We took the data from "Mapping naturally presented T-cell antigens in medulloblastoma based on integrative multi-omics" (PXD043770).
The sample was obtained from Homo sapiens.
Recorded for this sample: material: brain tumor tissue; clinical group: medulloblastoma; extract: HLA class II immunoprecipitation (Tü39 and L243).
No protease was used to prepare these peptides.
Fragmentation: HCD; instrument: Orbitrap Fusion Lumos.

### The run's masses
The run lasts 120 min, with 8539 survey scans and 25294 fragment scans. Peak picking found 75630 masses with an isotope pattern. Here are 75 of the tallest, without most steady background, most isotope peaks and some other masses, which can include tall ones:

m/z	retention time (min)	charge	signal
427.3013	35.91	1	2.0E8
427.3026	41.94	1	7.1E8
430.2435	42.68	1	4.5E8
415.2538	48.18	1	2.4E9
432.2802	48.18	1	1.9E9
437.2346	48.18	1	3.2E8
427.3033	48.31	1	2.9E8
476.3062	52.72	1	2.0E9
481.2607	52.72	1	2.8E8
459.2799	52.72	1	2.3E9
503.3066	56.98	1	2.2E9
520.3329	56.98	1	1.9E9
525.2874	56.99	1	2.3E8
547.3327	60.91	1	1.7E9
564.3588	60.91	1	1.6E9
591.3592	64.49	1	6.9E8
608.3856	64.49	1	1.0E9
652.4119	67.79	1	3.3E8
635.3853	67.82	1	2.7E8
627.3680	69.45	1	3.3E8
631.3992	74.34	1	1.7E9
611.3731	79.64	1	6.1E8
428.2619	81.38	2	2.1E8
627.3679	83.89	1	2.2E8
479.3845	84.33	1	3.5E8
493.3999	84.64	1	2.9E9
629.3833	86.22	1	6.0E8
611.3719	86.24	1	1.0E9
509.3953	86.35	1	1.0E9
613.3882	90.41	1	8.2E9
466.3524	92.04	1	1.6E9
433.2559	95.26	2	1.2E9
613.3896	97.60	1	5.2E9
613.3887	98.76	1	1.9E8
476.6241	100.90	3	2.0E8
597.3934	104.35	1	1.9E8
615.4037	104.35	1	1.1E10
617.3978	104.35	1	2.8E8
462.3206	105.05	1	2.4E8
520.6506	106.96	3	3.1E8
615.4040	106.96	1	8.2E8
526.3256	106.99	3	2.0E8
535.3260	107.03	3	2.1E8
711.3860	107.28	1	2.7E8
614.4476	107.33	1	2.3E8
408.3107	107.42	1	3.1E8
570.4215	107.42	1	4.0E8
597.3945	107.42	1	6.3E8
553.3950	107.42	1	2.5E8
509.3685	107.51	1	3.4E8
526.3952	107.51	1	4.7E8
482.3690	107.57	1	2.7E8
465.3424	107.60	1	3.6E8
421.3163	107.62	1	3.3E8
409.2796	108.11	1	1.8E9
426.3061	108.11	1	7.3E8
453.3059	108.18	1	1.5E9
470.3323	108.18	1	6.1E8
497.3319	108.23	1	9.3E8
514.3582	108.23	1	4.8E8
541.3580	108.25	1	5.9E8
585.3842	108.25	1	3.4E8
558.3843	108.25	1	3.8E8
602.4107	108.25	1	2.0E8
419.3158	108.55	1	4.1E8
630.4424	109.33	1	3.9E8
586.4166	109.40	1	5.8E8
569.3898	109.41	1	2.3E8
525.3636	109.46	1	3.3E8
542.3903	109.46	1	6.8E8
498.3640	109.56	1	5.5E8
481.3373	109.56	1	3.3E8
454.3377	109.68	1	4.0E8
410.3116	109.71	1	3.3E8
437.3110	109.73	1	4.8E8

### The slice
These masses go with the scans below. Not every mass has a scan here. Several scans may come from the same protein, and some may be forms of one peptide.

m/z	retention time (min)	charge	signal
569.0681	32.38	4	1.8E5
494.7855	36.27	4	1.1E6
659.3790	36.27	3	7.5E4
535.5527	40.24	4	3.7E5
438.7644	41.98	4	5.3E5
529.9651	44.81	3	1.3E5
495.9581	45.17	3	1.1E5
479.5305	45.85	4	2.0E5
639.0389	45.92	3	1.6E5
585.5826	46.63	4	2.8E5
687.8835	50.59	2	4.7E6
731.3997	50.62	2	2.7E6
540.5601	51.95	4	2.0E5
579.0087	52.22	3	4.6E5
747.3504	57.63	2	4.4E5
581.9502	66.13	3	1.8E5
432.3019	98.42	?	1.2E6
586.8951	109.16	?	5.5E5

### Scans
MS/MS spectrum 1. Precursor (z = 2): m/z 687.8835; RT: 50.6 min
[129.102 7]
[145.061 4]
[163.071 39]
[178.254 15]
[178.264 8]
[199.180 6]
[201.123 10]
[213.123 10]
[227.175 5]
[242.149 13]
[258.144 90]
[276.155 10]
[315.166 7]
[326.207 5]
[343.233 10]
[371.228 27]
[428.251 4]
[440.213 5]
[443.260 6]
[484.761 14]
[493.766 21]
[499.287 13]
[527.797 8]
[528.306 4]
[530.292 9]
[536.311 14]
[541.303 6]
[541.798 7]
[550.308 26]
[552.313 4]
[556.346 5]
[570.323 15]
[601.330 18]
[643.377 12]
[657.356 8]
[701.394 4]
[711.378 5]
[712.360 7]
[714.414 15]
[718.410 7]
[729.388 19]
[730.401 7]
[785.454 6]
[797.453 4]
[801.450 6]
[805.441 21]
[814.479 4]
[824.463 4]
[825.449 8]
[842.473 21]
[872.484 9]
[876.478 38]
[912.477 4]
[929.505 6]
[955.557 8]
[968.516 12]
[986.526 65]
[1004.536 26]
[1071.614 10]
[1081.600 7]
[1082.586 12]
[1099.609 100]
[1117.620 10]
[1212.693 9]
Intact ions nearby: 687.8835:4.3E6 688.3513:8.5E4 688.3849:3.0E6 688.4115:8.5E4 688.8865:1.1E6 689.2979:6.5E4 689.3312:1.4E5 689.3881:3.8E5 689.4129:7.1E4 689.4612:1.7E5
Peak identities:
m/z 163.07: y2 +SG
m/z 276.16: y3 +I
m/z 718.41: y7
m/z 805.44: y8 +S
m/z 876.48: y9 +A
m/z 1004.54: y10 +Q
m/z 1117.62: y11 +L
m/z 145.06: b2 +SG
m/z 258.14: b3 +L
m/z 371.23: b4 +L
m/z 499.29: b5 +Q
m/z 570.32: b6 +A
m/z 657.36: b7 +S
m/z 785.45: b8 +K
m/z 872.48: b9 +S
m/z 986.53: b10 +N
m/z 493.77: b10++
m/z 1099.61: b11 +L
m/z 550.31: b11++
m/z 1212.69: b12 +I
m/z 552.31: b6-H2O
m/z 968.52: b10-H2O
m/z 484.76: b10-H2O++
m/z 1081.60: b11-H2O
m/z 1082.59: b11-NH3
m/z 541.30: b11-H2O++
m/z 541.80: b11-NH3++
m/z 343.23: a4
m/z 1071.61: a11
m/z 199.18: internal-LL-CO
m/z 201.12: internal-IS
m/z 227.18: internal-LL
m/z 242.15: internal-LQ
m/z 315.17: internal-SNL
m/z 428.25: internal-SNLI
m/z 443.26: internal-KSNL
Match: SGLLQASKSNLISG
Certainty: 99%

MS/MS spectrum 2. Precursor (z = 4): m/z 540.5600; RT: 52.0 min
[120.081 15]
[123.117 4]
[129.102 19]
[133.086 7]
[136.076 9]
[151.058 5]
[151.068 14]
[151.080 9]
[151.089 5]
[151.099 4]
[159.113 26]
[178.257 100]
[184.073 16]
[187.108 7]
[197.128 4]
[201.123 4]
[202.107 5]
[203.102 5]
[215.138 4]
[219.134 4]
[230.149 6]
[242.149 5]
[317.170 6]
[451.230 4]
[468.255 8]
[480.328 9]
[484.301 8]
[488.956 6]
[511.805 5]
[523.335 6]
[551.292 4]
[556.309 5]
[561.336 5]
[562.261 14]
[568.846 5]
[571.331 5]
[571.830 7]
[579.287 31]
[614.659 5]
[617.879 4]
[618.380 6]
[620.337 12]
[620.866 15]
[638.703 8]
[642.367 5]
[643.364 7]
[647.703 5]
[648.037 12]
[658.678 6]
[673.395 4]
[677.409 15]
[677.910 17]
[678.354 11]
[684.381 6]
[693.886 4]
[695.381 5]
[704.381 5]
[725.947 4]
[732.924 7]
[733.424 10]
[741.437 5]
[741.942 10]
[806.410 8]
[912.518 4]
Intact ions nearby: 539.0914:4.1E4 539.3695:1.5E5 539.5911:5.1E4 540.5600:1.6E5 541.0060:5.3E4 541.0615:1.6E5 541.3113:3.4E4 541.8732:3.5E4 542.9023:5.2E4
Peak identities:
m/z 219.13: y2 +VT
m/z 556.31: y5 +LSH
m/z 912.52: y8 +KID
m/z 571.33: y10++ +TK
m/z 620.87: y11++ +V
m/z 677.41: y12++ +I
m/z 741.44: y13++ +Q
m/z 451.23: b5
m/z 579.29: b6 +Q
m/z 678.35: b7 +V
m/z 806.41: b8 +Q
m/z 647.70: b18+++
m/z 201.12: y2-H2O
m/z 511.81: y9-H2O++
m/z 732.92: y13-NH3++
m/z 562.26: b6-NH3
m/z 551.29: a6
m/z 468.26: internal-PKGGQ
m/z 571.83: y10++ M+1
m/z 677.91: y12++ M+1
m/z 733.42: y13-NH3++ M+1
Match: [Gln->pyro-Glu]-QPKGGQVQIVTKKIDLSHVT
Certainty: 90%

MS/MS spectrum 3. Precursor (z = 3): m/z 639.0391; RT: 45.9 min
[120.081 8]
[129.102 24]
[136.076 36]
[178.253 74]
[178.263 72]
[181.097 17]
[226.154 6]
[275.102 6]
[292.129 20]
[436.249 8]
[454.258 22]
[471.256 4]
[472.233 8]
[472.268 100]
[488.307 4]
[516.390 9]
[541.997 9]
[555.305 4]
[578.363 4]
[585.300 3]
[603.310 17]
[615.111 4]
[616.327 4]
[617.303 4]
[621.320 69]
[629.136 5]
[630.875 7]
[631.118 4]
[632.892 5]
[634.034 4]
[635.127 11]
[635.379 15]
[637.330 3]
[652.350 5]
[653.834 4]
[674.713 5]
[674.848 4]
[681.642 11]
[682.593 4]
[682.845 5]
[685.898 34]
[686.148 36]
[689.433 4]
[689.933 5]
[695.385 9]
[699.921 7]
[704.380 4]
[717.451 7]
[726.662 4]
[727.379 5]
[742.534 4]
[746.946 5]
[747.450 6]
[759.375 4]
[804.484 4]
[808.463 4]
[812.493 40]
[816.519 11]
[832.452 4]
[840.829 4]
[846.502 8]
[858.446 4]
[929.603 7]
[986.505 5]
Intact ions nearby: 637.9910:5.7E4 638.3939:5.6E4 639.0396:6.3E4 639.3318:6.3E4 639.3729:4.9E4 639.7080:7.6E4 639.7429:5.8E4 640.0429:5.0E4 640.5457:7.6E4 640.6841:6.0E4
Peak identities:
m/z 488.31: y4
m/z 717.45: y6 +TK
m/z 816.52: y7 +V
m/z 929.60: y8 +I
m/z 699.92: y13++
m/z 812.49: y15++ +PK
m/z 542.00: y15+++
m/z 292.13: b2 +YQ
m/z 759.38: b7
m/z 858.45: b8 +V
m/z 986.51: b9 +Q
m/z 275.10: b2-NH3
m/z 136.08: imm Y
Match: YQPKGGQVQIVTKKIDL
Certainty: 99%

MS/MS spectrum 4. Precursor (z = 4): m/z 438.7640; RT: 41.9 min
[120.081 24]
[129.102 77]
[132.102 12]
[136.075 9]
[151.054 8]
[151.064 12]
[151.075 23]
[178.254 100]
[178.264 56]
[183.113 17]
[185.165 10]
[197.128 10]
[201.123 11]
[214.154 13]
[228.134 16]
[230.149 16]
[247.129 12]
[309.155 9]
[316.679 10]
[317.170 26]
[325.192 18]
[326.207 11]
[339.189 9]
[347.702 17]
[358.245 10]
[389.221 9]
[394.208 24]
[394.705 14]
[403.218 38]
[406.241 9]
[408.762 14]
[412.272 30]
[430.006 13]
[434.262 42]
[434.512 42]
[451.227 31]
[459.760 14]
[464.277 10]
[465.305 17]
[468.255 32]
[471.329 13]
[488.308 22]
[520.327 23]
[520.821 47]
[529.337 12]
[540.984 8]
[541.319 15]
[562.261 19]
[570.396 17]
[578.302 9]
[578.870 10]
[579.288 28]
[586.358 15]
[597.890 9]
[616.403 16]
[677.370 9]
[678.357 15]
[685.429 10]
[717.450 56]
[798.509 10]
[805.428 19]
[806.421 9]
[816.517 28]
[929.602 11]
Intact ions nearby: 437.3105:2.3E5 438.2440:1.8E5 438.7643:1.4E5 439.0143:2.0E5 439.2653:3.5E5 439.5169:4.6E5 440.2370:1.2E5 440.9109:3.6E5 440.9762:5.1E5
Compared with scan 3, the neutral mass is about 163.07 Da lighter. The peaks in common include that scan's y4, y6, y7 and y8.
Peak identities:
m/z 132.10: y1 +L
m/z 247.13: y2 +D
m/z 488.31: y4 +KI
m/z 616.40: y5 +K
m/z 717.45: y6 +T
m/z 816.52: y7 +V
m/z 408.76: y7++
m/z 929.60: y8 +I
m/z 465.31: y8++
m/z 529.34: y9++ +Q
m/z 578.87: y10++ +V
m/z 468.26: b5
m/z 540.98: b15+++
m/z 798.51: y7-H2O
m/z 520.33: y9-H2O++
m/z 520.82: y9-NH3++
m/z 394.21: b4-NH3
m/z 451.23: b5-NH3
m/z 578.30: b6-H2O
m/z 579.29: b6-NH3
m/z 677.37: b7-H2O
m/z 678.36: b7-NH3
m/z 339.19: b7-H2O++
m/z 805.43: b8-H2O
m/z 806.42: b8-NH3
m/z 403.22: b8-H2O++
m/z 459.76: b9-H2O++
m/z 434.26: precursor-H2O++++
m/z 434.51: precursor-NH3++++
m/z 183.11: internal-VT-H2O
m/z 201.12: internal-VT
m/z 228.13: internal-QV
m/z 230.15: internal-TK
m/z 358.25: internal-TKK
m/z 471.33: internal-TKKI
m/z 541.32: b15+++ M+1
Match: QPKGGQVQIVTKKIDL
Certainty: 99%

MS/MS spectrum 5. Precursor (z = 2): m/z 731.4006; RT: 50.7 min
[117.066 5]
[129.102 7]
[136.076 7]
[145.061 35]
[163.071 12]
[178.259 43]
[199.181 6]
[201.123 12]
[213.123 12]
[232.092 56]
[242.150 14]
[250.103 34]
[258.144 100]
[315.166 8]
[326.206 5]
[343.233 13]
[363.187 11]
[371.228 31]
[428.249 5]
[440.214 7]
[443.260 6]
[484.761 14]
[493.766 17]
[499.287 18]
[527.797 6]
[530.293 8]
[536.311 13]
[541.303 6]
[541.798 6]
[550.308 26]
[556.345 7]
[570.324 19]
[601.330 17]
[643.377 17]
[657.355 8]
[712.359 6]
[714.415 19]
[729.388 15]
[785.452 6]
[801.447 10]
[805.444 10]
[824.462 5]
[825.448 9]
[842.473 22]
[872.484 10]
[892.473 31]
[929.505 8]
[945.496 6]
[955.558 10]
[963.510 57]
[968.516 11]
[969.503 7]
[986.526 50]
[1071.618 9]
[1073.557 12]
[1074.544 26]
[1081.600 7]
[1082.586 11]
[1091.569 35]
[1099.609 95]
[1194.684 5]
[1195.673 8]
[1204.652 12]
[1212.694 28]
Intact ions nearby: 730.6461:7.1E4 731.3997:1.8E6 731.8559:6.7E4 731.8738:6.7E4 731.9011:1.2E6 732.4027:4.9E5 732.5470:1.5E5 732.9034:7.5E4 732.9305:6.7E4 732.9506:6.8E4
Compared with scan 1, the neutral mass is about 87.03 Da heavier. The peaks in common include that scan's b7, b8, b9, b10, b10++, b11, b11++ and b12. Moved by the same mass: scan 1's y2 to 250.10 (y3 here), y3 to 363.19 (y4 here), y7 to 805.44 (y8 here), y8 to 892.47 (y9 here), y9 to 963.51 (y10 here).
Peak identities:
m/z 163.07: y2 +GS
m/z 250.10: y3 +S
m/z 363.19: y4 +I
m/z 805.44: y8
m/z 892.47: y9 +S
m/z 963.51: y10 +A
m/z 1091.57: y11 +Q
m/z 1204.65: y12 +L
m/z 145.06: b2 +SG
m/z 258.14: b3 +L
m/z 371.23: b4 +L
m/z 499.29: b5 +Q
m/z 570.32: b6 +A
m/z 657.36: b7 +S
m/z 785.45: b8 +K
m/z 872.48: b9 +S
m/z 986.53: b10 +N
m/z 493.77: b10++
m/z 1099.61: b11 +L
m/z 550.31: b11++
m/z 1212.69: b12 +I
m/z 232.09: y3-H2O
m/z 945.50: y10-H2O
m/z 1073.56: y11-H2O
m/z 1074.54: y11-NH3
m/z 968.52: b10-H2O
m/z 969.50: b10-NH3
m/z 484.76: b10-H2O++
m/z 1081.60: b11-H2O
m/z 1082.59: b11-NH3
m/z 541.30: b11-H2O++
m/z 541.80: b11-NH3++
m/z 1194.68: b12-H2O
m/z 1195.67: b12-NH3
m/z 117.07: a2
m/z 343.23: a4
m/z 1071.62: a11
m/z 201.12: internal-IS
m/z 242.15: internal-LQ
m/z 315.17: internal-SNL
m/z 428.25: internal-SNLI
m/z 443.26: internal-KSNL
Match: SGLLQASKSNLISGS
Certainty: 99%

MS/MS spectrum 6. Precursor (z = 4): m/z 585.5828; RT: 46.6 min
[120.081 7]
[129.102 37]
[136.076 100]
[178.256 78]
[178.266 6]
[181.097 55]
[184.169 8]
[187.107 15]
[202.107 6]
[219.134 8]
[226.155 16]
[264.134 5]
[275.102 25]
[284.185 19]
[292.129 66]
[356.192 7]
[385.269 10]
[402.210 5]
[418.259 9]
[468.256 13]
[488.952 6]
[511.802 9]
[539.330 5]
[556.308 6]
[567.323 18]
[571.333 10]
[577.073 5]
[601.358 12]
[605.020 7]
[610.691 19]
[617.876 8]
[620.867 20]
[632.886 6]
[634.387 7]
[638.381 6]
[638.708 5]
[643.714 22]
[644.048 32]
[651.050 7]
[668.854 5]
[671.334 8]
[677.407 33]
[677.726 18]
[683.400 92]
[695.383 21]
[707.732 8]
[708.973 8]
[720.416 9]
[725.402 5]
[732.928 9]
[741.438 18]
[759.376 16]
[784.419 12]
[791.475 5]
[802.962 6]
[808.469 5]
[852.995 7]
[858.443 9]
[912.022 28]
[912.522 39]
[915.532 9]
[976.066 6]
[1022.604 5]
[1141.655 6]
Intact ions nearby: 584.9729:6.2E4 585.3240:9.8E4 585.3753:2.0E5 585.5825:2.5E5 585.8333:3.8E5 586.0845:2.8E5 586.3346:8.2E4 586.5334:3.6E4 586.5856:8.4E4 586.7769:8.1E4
Against scan 3, this peptide measures about 424.21 Da heavier. Recurring here: scan 3's b2, b7 and b8. Shifted by that mass, divided by the ion's charge: that scan's y4 to 912.52 (y8 here), y6 to 1141.66 (y10 here), y13++ to 912.02 (y17++ here), y15+++ to 683.40 (y19+++ here).
Peak identities:
m/z 219.13: y2 +VT
m/z 356.19: y3 +H
m/z 556.31: y5 +LS
m/z 671.33: y6 +D
m/z 784.42: y7 +I
m/z 912.52: y8 +K
m/z 1141.66: y10 +TK
m/z 571.33: y10++
m/z 620.87: y11++ +V
m/z 677.41: y12++ +I
m/z 741.44: y13++ +Q
m/z 912.02: y17++
m/z 976.07: y18++ +K
m/z 651.05: y18+++
m/z 683.40: y19+++ +P
m/z 292.13: b2 +YQ
m/z 759.38: b7
m/z 858.44: b8 +V
m/z 707.73: b19+++
m/z 1022.60: y9-H2O
m/z 511.80: y9-H2O++
m/z 732.93: y13-NH3++
m/z 275.10: b2-NH3
m/z 264.13: a2
m/z 226.16: internal-PK
m/z 468.26: internal-PKGGQ
m/z 567.32: internal-PKGGQV
m/z 136.08: imm Y
Match: YQPKGGQVQIVTKKIDLSHVT
Certainty: 99%

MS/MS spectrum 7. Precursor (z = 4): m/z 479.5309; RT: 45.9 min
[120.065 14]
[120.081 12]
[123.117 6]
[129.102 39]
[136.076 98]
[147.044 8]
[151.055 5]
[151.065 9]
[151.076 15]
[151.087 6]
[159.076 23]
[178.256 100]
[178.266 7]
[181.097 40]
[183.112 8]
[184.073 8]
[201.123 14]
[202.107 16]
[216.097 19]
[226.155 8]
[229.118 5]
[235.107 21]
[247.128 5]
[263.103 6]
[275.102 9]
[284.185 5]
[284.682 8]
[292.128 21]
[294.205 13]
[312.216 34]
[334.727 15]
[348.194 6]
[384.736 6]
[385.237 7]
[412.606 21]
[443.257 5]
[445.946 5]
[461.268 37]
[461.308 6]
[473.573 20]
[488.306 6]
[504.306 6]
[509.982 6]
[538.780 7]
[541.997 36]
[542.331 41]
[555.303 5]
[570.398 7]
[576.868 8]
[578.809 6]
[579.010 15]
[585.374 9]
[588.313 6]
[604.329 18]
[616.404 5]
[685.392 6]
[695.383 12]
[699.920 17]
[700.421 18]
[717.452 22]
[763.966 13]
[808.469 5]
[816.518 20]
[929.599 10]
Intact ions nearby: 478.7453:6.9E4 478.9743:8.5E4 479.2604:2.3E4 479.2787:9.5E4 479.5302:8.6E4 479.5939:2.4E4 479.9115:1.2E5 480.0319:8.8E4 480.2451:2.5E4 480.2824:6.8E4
Same neutral mass as scan 3, in a different charge state and at about the same time. The peaks in common include scan 3's b2, y4, y6, y7, y8, y13++ and y15+++.
Peak identities:
m/z 247.13: y2 +DL
m/z 488.31: y4 +KI
m/z 616.40: y5 +K
m/z 717.45: y6 +T
m/z 816.52: y7 +V
m/z 929.60: y8 +I
m/z 699.92: y13++
m/z 763.97: y14++ +K
m/z 542.00: y15+++ +P
m/z 292.13: b2 +YQ
m/z 229.12: y2-H2O
m/z 700.42: y6-NH3
m/z 275.10: b2-NH3
m/z 136.08: imm Y
m/z 542.33: y15+++ M+1
Match: YQPKGGQVQIVTKKIDL
Certainty: 99%

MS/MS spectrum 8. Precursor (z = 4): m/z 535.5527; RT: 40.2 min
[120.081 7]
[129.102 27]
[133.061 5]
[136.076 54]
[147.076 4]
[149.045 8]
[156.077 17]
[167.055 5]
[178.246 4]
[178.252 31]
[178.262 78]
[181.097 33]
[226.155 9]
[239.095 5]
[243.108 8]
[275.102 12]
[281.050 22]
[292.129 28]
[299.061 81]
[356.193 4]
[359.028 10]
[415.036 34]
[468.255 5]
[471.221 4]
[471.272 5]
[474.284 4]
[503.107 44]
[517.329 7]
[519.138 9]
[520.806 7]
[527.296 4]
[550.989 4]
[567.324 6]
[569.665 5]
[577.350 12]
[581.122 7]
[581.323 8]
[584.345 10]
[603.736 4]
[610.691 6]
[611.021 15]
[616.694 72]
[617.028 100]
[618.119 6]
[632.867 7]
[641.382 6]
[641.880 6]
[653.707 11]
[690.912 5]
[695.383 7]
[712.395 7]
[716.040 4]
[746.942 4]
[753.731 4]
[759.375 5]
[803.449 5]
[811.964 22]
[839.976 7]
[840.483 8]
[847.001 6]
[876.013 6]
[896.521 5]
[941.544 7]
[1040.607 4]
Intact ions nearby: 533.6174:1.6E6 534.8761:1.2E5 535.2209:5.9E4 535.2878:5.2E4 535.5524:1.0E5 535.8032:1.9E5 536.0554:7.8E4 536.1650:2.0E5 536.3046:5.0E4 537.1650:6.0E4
Compared with scan 6, this peptide measures about 200.12 Da lighter. Recurring here: that scan's b2 and b7. Shifted by that mass: scan 6's y3 to 156.08 (y1 here), y5 to 356.19 (y3 here), y6 to 471.22 (y4 here), y8 to 712.40 (y6 here), y10 to 941.54 (y8 here).
Peak identities:
m/z 156.08: y1 +H
m/z 243.11: y2 +S
m/z 356.19: y3 +L
m/z 471.22: y4 +D
m/z 712.40: y6 +KI
m/z 840.48: y7 +K
m/z 941.54: y8 +T
m/z 471.27: y8++
m/z 1040.61: y9 +V
m/z 520.81: y9++
m/z 577.35: y10++ +I
m/z 641.38: y11++ +Q
m/z 690.91: y12++ +V
m/z 811.96: y15++ +GGQ
m/z 876.01: y16++ +K
m/z 584.35: y16+++
m/z 616.69: y17+++ +P
m/z 292.13: b2 +YQ
m/z 759.38: b7
m/z 632.87: y11-NH3++
m/z 803.45: y15-NH3++
m/z 275.10: b2-NH3
m/z 468.26: internal-PKGGQ
m/z 567.32: internal-PKGGQV
m/z 136.08: imm Y
m/z 617.03: y17+++ M+1
m/z 641.88: y11++ M+1
Match: YQPKGGQVQIVTKKIDLSH
Certainty: 99%

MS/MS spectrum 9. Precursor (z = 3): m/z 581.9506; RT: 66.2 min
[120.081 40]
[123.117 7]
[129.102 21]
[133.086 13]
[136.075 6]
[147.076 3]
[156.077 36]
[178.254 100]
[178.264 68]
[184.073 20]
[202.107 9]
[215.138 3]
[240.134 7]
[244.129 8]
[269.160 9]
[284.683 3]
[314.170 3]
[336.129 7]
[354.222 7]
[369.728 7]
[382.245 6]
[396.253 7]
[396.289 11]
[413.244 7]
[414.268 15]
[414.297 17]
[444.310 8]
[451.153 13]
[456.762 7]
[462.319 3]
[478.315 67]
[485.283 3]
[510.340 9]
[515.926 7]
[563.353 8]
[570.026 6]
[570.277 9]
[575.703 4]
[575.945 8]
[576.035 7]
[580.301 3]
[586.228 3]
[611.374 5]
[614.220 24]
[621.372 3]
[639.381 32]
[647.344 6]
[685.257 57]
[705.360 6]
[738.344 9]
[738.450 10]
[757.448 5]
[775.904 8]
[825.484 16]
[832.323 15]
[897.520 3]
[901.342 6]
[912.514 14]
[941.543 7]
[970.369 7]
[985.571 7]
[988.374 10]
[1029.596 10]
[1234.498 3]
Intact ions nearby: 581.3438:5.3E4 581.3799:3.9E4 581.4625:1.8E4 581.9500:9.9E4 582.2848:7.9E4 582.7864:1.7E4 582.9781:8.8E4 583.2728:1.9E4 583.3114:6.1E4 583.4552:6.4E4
Peak identities:
m/z 156.08: y1 +H
m/z 269.16: y2 +L
m/z 382.25: y3 +L
m/z 510.34: y4 +K
m/z 639.38: y5 +E
m/z 738.45: y6 +V
m/z 369.73: y6++
m/z 825.48: y7 +S
m/z 413.24: y7++
m/z 912.51: y8 +S
m/z 456.76: y8++
m/z 647.34: y11++ +YAF
m/z 515.93: y13+++ +HD
m/z 336.13: b3 +[Gln->pyro-Glu]-QSH
m/z 451.15: b4 +D
m/z 614.22: b5 +Y
m/z 685.26: b6 +A
m/z 832.32: b7 +F
m/z 1234.50: b11
m/z 738.34: b13++ +KL
m/z 621.37: y5-H2O
m/z 901.34: b8-H2O
m/z 988.37: b9-H2O
m/z 586.23: a5
m/z 575.95: precursor-H2O+++
m/z 120.08: imm F
m/z 136.08: imm Y
Match: [Gln->pyro-Glu]-QSHDYAFSSVEKLLH
Certainty: 99%

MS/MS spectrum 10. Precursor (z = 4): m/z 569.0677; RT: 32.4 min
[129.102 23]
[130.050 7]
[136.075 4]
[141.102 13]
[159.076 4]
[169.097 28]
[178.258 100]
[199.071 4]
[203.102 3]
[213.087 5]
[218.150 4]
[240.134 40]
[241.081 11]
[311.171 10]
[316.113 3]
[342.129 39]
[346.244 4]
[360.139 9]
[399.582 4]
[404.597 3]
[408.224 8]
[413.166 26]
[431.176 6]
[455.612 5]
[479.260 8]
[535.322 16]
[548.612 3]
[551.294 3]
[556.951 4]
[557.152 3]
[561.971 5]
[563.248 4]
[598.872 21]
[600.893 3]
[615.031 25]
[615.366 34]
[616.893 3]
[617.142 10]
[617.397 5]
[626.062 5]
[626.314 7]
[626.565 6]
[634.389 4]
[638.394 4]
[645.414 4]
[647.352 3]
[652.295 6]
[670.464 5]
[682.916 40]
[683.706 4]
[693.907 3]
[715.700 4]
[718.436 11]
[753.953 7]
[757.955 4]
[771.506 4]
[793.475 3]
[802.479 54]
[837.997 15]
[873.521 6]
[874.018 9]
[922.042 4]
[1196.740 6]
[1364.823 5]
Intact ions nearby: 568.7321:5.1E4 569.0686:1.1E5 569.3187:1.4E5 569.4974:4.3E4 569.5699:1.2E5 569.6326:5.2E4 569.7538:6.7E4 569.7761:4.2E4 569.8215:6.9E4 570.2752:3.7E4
Peak identities:
m/z 218.15: y2 +KA
m/z 346.24: y3 +K
m/z 670.46: y6 +PVK
m/z 771.51: y7 +T
m/z 1196.74: y11
m/z 598.87: y11++
m/z 399.58: y11+++
m/z 634.39: y12++ +A
m/z 1364.82: y13 +P
m/z 682.92: y13++
m/z 455.61: y13+++
m/z 718.44: y14++ +A
m/z 753.95: y15++ +A
m/z 802.48: y16++ +P
m/z 535.32: y16+++
m/z 838.00: y17++ +A
m/z 873.52: y18++ +A
m/z 922.04: y19++ +P
m/z 615.03: y19+++
m/z 130.05: b1 +[Acetyl]-S
m/z 360.14: b3 +ET
m/z 431.18: b4 +A
m/z 793.48: y16-H2O++
m/z 241.08: b2-H2O
m/z 342.13: b3-H2O
m/z 413.17: b4-H2O
m/z 652.30: b7-H2O
m/z 141.10: internal-AP-CO
m/z 169.10: internal-AP
m/z 240.13: internal-APA
m/z 311.17: internal-APAA
m/z 408.22: internal-PAAPA
m/z 479.26: internal-PAAPAA
m/z 615.37: y19+++ M+1
m/z 874.02: y18++ M+1
Match: [Acetyl]-SETAPAAPAAPAPAEKTPVKKKA
Certainty: 99%

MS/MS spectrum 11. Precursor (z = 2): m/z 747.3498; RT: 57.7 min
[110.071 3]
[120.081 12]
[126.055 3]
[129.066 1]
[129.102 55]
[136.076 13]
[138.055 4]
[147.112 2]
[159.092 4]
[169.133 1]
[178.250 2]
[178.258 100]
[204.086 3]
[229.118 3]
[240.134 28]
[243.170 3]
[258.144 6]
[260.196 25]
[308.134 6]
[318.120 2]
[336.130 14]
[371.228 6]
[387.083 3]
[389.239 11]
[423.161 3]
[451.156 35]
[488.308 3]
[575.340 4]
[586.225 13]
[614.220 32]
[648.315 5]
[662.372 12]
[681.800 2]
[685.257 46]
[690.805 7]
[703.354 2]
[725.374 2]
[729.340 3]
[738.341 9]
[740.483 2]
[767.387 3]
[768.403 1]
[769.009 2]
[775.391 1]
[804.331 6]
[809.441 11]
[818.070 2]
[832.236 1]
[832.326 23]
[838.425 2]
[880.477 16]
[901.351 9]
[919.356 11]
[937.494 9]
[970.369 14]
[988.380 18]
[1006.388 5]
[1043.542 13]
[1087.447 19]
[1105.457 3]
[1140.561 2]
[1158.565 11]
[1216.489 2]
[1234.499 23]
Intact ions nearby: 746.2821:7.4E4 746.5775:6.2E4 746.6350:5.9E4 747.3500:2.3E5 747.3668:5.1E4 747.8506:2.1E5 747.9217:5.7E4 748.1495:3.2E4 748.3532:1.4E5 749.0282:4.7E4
Relative to scan 9, the neutral mass is about 250.14 Da lighter. Recurring here: scan 9's b3, b4, b5, b6, b7 and b11. Moved by the same mass: that scan's y4 to 260.20 (y2 here), y5 to 389.24 (y3 here), y6 to 488.31 (y4 here), y7 to 575.34 (y5 here), y8 to 662.37 (y6 here).
Peak identities:
m/z 260.20: y2 +KL
m/z 389.24: y3 +E
m/z 488.31: y4 +V
m/z 575.34: y5 +S
m/z 662.37: y6 +S
m/z 809.44: y7 +F
m/z 880.48: y8 +A
m/z 1043.54: y9 +Y
m/z 1158.57: y10 +D
m/z 648.32: y11++ +H
m/z 336.13: b3 +[Gln->pyro-Glu]-QSH
m/z 451.16: b4 +D
m/z 614.22: b5 +Y
m/z 685.26: b6 +A
m/z 832.33: b7 +F
m/z 919.36: b8 +S
m/z 1006.39: b9 +S
m/z 1105.46: b10 +V
m/z 1234.50: b11 +E
m/z 681.80: b12++ +K
m/z 243.17: y2-NH3
m/z 371.23: y3-H2O
m/z 1140.56: y10-H2O
m/z 318.12: b3-H2O
m/z 901.35: b8-H2O
m/z 988.38: b9-H2O
m/z 1087.45: b10-H2O
m/z 1216.49: b11-H2O
m/z 308.13: a3
m/z 423.16: a4
m/z 586.23: a5
m/z 804.33: a7
m/z 738.34: precursor-H2O++
m/z 229.12: internal-VE
m/z 240.13: internal-EK-H2O
m/z 258.14: internal-EK
m/z 110.07: imm H
m/z 120.08: imm F
m/z 136.08: imm Y
Match: [Gln->pyro-Glu]-QSHDYAFSSVEKL
Certainty: 99%

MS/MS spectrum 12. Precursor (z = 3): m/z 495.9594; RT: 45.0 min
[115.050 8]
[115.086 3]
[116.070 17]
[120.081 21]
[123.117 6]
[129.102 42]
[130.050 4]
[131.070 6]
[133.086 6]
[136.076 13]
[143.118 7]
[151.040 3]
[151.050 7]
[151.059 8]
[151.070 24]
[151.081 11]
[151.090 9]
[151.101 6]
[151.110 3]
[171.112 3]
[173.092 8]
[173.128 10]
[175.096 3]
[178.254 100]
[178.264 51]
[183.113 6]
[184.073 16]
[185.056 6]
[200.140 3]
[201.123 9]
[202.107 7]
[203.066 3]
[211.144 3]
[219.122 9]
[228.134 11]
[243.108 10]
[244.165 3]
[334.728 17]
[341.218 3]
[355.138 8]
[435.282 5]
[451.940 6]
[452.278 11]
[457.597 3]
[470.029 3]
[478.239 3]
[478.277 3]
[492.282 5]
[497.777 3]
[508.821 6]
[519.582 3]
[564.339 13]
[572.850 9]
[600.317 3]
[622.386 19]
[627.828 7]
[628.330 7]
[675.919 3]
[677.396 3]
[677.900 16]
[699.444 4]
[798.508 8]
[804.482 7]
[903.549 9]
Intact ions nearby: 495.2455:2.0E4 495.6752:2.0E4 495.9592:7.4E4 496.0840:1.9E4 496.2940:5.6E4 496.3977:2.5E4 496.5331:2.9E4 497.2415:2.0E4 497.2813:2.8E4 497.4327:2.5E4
Peak identities:
m/z 804.48: y7
m/z 903.55: y8 +V
m/z 452.28: y8++
m/z 508.82: y9++ +I
m/z 572.85: y10++ +Q
m/z 622.39: y11++ +V
m/z 115.05: b2 +GG
m/z 243.11: b3 +Q
m/z 201.12: y2-H2O
m/z 564.34: y10-NH3++
m/z 677.90: y12-NH3++
Match: GGQVQIVTKKIDLS
Certainty: 90%

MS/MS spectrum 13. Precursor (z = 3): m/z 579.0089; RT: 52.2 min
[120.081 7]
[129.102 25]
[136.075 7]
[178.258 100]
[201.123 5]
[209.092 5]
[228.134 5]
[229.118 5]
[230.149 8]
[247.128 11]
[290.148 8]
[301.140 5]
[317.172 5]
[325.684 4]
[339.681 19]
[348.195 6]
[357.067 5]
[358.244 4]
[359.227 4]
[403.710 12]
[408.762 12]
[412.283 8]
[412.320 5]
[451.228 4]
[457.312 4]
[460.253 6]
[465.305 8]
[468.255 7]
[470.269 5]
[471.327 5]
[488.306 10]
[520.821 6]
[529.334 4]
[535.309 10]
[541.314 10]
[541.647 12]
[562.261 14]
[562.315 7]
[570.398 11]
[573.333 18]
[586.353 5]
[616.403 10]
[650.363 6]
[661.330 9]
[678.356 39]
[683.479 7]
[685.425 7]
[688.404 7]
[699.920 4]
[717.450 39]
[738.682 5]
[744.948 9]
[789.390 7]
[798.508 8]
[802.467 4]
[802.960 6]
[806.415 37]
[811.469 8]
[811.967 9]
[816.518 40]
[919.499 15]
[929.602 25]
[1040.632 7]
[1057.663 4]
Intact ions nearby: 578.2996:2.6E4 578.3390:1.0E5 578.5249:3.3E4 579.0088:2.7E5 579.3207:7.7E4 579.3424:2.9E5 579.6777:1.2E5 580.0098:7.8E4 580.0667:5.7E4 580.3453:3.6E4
Compared with scan 4, this peptide measures about 17.02 Da lighter. Shared peaks include scan 4's y4, y5, y6, y7, y7++, y8, y8++ and y9++. Shifted by that mass: that scan's b5 to 451.23.
Peak identities:
m/z 247.13: y2 +DL
m/z 488.31: y4 +KI
m/z 616.40: y5 +K
m/z 717.45: y6 +T
m/z 359.23: y6++
m/z 816.52: y7 +V
m/z 408.76: y7++
m/z 929.60: y8 +I
m/z 465.31: y8++
m/z 1057.66: y9 +Q
m/z 529.33: y9++
m/z 699.92: y13++
m/z 209.09: b2 +[Gln->pyro-Glu]-QP
m/z 451.23: b5 +KGG
m/z 290.15: b6++ +Q
m/z 678.36: b7 +V
m/z 339.68: b7++
m/z 806.42: b8 +Q
m/z 403.71: b8++
m/z 919.50: b9 +I
m/z 460.25: b9++
m/z 688.40: b13++
m/z 744.95: b14++ +I
m/z 802.47: b15++ +D
m/z 229.12: y2-H2O
m/z 798.51: y7-H2O
m/z 1040.63: y9-NH3
m/z 520.82: y9-NH3++
m/z 562.26: b6-NH3
m/z 661.33: b7-NH3
m/z 789.39: b8-NH3
m/z 650.36: a7
m/z 573.33: precursor-NH3+++
m/z 201.12: internal-VT
m/z 228.13: internal-QV
m/z 230.15: internal-TK
m/z 358.24: internal-TKK
m/z 457.31: internal-VTKK
m/z 468.26: internal-PKGGQ
m/z 471.33: internal-TKKI
Match: [Gln->pyro-Glu]-QPKGGQVQIVTKKIDL
Certainty: 99%

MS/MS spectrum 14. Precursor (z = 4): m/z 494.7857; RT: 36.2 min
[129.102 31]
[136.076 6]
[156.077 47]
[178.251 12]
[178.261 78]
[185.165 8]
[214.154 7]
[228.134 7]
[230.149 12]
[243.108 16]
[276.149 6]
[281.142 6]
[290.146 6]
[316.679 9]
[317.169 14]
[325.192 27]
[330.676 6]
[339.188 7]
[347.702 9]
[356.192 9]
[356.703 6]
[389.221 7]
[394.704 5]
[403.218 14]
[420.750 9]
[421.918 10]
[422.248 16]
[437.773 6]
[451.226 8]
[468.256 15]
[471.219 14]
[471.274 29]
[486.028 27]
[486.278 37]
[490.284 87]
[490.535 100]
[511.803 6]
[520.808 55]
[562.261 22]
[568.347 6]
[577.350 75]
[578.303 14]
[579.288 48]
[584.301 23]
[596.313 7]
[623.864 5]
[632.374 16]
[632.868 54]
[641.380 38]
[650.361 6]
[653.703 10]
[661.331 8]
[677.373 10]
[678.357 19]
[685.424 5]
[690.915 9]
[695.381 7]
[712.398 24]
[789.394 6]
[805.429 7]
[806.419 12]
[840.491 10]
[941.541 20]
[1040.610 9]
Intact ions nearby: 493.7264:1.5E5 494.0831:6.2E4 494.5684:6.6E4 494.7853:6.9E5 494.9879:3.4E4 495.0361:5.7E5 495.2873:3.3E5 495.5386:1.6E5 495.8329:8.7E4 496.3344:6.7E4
Relative to scan 8, the neutral mass is about 163.07 Da lighter. Shared peaks include scan 8's y7, y8, y8++, y9, y9++, y10++, y11++ and y12++. Moved by the same mass: that scan's b7 to 596.31 (b6 here).
Peak identities:
m/z 156.08: y1 +H
m/z 243.11: y2 +S
m/z 356.19: y3 +L
m/z 471.22: y4 +D
m/z 584.30: y5 +I
m/z 712.40: y6 +K
m/z 356.70: y6++
m/z 840.49: y7 +K
m/z 420.75: y7++
m/z 941.54: y8 +T
m/z 471.27: y8++
m/z 1040.61: y9 +V
m/z 520.81: y9++
m/z 577.35: y10++ +I
m/z 641.38: y11++ +Q
m/z 690.92: y12++ +V
m/z 468.26: b5
m/z 596.31: b6 +Q
m/z 695.38: b7 +V
m/z 632.87: b12++
m/z 422.25: b12+++
m/z 511.80: y9-H2O++
m/z 568.35: y10-H2O++
m/z 632.37: y11-H2O++
m/z 451.23: b5-NH3
m/z 578.30: b6-H2O
m/z 579.29: b6-NH3
m/z 290.15: b6-NH3++
m/z 677.37: b7-H2O
m/z 678.36: b7-NH3
m/z 339.19: b7-H2O++
m/z 805.43: b8-H2O
m/z 806.42: b8-NH3
m/z 403.22: b8-H2O++
m/z 623.86: b12-H2O++
m/z 490.28: precursor-H2O++++
m/z 490.54: precursor-NH3++++
m/z 228.13: internal-QV
m/z 230.15: internal-TK
Match: QPKGGQVQIVTKKIDLSH
Certainty: 99%

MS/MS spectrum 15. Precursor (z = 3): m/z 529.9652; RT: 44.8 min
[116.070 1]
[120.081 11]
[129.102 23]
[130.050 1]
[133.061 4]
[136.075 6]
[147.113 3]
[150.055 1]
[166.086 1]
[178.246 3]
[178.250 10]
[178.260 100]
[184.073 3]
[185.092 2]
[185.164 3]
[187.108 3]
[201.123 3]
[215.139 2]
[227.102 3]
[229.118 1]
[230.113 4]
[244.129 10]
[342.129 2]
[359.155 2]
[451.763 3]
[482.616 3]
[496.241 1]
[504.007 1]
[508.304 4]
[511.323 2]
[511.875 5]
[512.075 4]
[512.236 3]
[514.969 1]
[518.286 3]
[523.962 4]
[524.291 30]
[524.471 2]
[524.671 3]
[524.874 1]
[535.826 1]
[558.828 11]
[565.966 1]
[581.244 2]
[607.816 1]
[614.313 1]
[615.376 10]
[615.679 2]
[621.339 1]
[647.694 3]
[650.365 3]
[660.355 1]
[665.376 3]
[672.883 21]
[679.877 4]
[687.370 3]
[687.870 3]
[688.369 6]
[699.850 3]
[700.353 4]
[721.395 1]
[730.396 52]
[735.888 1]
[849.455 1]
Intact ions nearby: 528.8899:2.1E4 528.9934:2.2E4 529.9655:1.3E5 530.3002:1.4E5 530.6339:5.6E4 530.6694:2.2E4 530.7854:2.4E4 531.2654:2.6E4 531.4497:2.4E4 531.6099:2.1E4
Peak identities:
m/z 451.76: y9++
m/z 508.30: y10++ +L
m/z 558.83: y11++ +T
m/z 672.88: y13++ +DL
m/z 730.40: y14++ +D
m/z 244.13: b2 +KD
m/z 359.16: b3 +D
m/z 650.37: b12++
m/z 721.40: y14-H2O++
m/z 227.10: b2-NH3
m/z 342.13: b3-NH3
m/z 523.96: precursor-H2O+++
m/z 524.29: precursor-NH3+++
Match: KDDLTLSRSLGLGGR
Certainty: 99%

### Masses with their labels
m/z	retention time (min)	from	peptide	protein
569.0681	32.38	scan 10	[Acetyl]-SETAPAAPAAPAPAEKTPVKKKA	H1-4
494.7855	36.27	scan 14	QPKGGQVQIVTKKIDLSH	MAP2
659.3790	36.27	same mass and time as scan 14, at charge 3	QPKGGQVQIVTKKIDLSH	MAP2
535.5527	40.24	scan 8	YQPKGGQVQIVTKKIDLSH	MAP2
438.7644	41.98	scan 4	QPKGGQVQIVTKKIDL	MAP2
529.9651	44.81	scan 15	KDDLTLSRSLGLGGR	MAP2
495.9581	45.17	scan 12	GGQVQIVTKKIDLS	MAP2
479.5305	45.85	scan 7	YQPKGGQVQIVTKKIDL	MAP2
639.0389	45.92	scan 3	YQPKGGQVQIVTKKIDL	MAP2
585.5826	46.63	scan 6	YQPKGGQVQIVTKKIDLSHVT	MAP2
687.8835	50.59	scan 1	SGLLQASKSNLISG	PCYOX1
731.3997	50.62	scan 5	SGLLQASKSNLISGS	PCYOX1
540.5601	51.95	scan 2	[Gln->pyro-Glu]-QPKGGQVQIVTKKIDLSHVT	MAP2
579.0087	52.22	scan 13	[Gln->pyro-Glu]-QPKGGQVQIVTKKIDL	MAP2
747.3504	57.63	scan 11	[Gln->pyro-Glu]-QSHDYAFSSVEKL	PCYOX1
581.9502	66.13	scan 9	[Gln->pyro-Glu]-QSHDYAFSSVEKLLH	PCYOX1
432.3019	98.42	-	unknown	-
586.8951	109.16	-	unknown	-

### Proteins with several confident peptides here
- Scans 1, 5, 9 and 11: 4 peptides of Prenylcysteine oxidase 1 (PCYOX1, Q9UHG3). These scans cover residues 170-184 and 259-273 of its 505 residues.
- Scans 2, 3, 4, 6, 7, 8, 12, 13, 14 and 15: 8 peptides of Microtubule-associated protein 2 (MAP2, P11137). These scans cover residues 678-692 and 1685-1705 of its 1827 residues.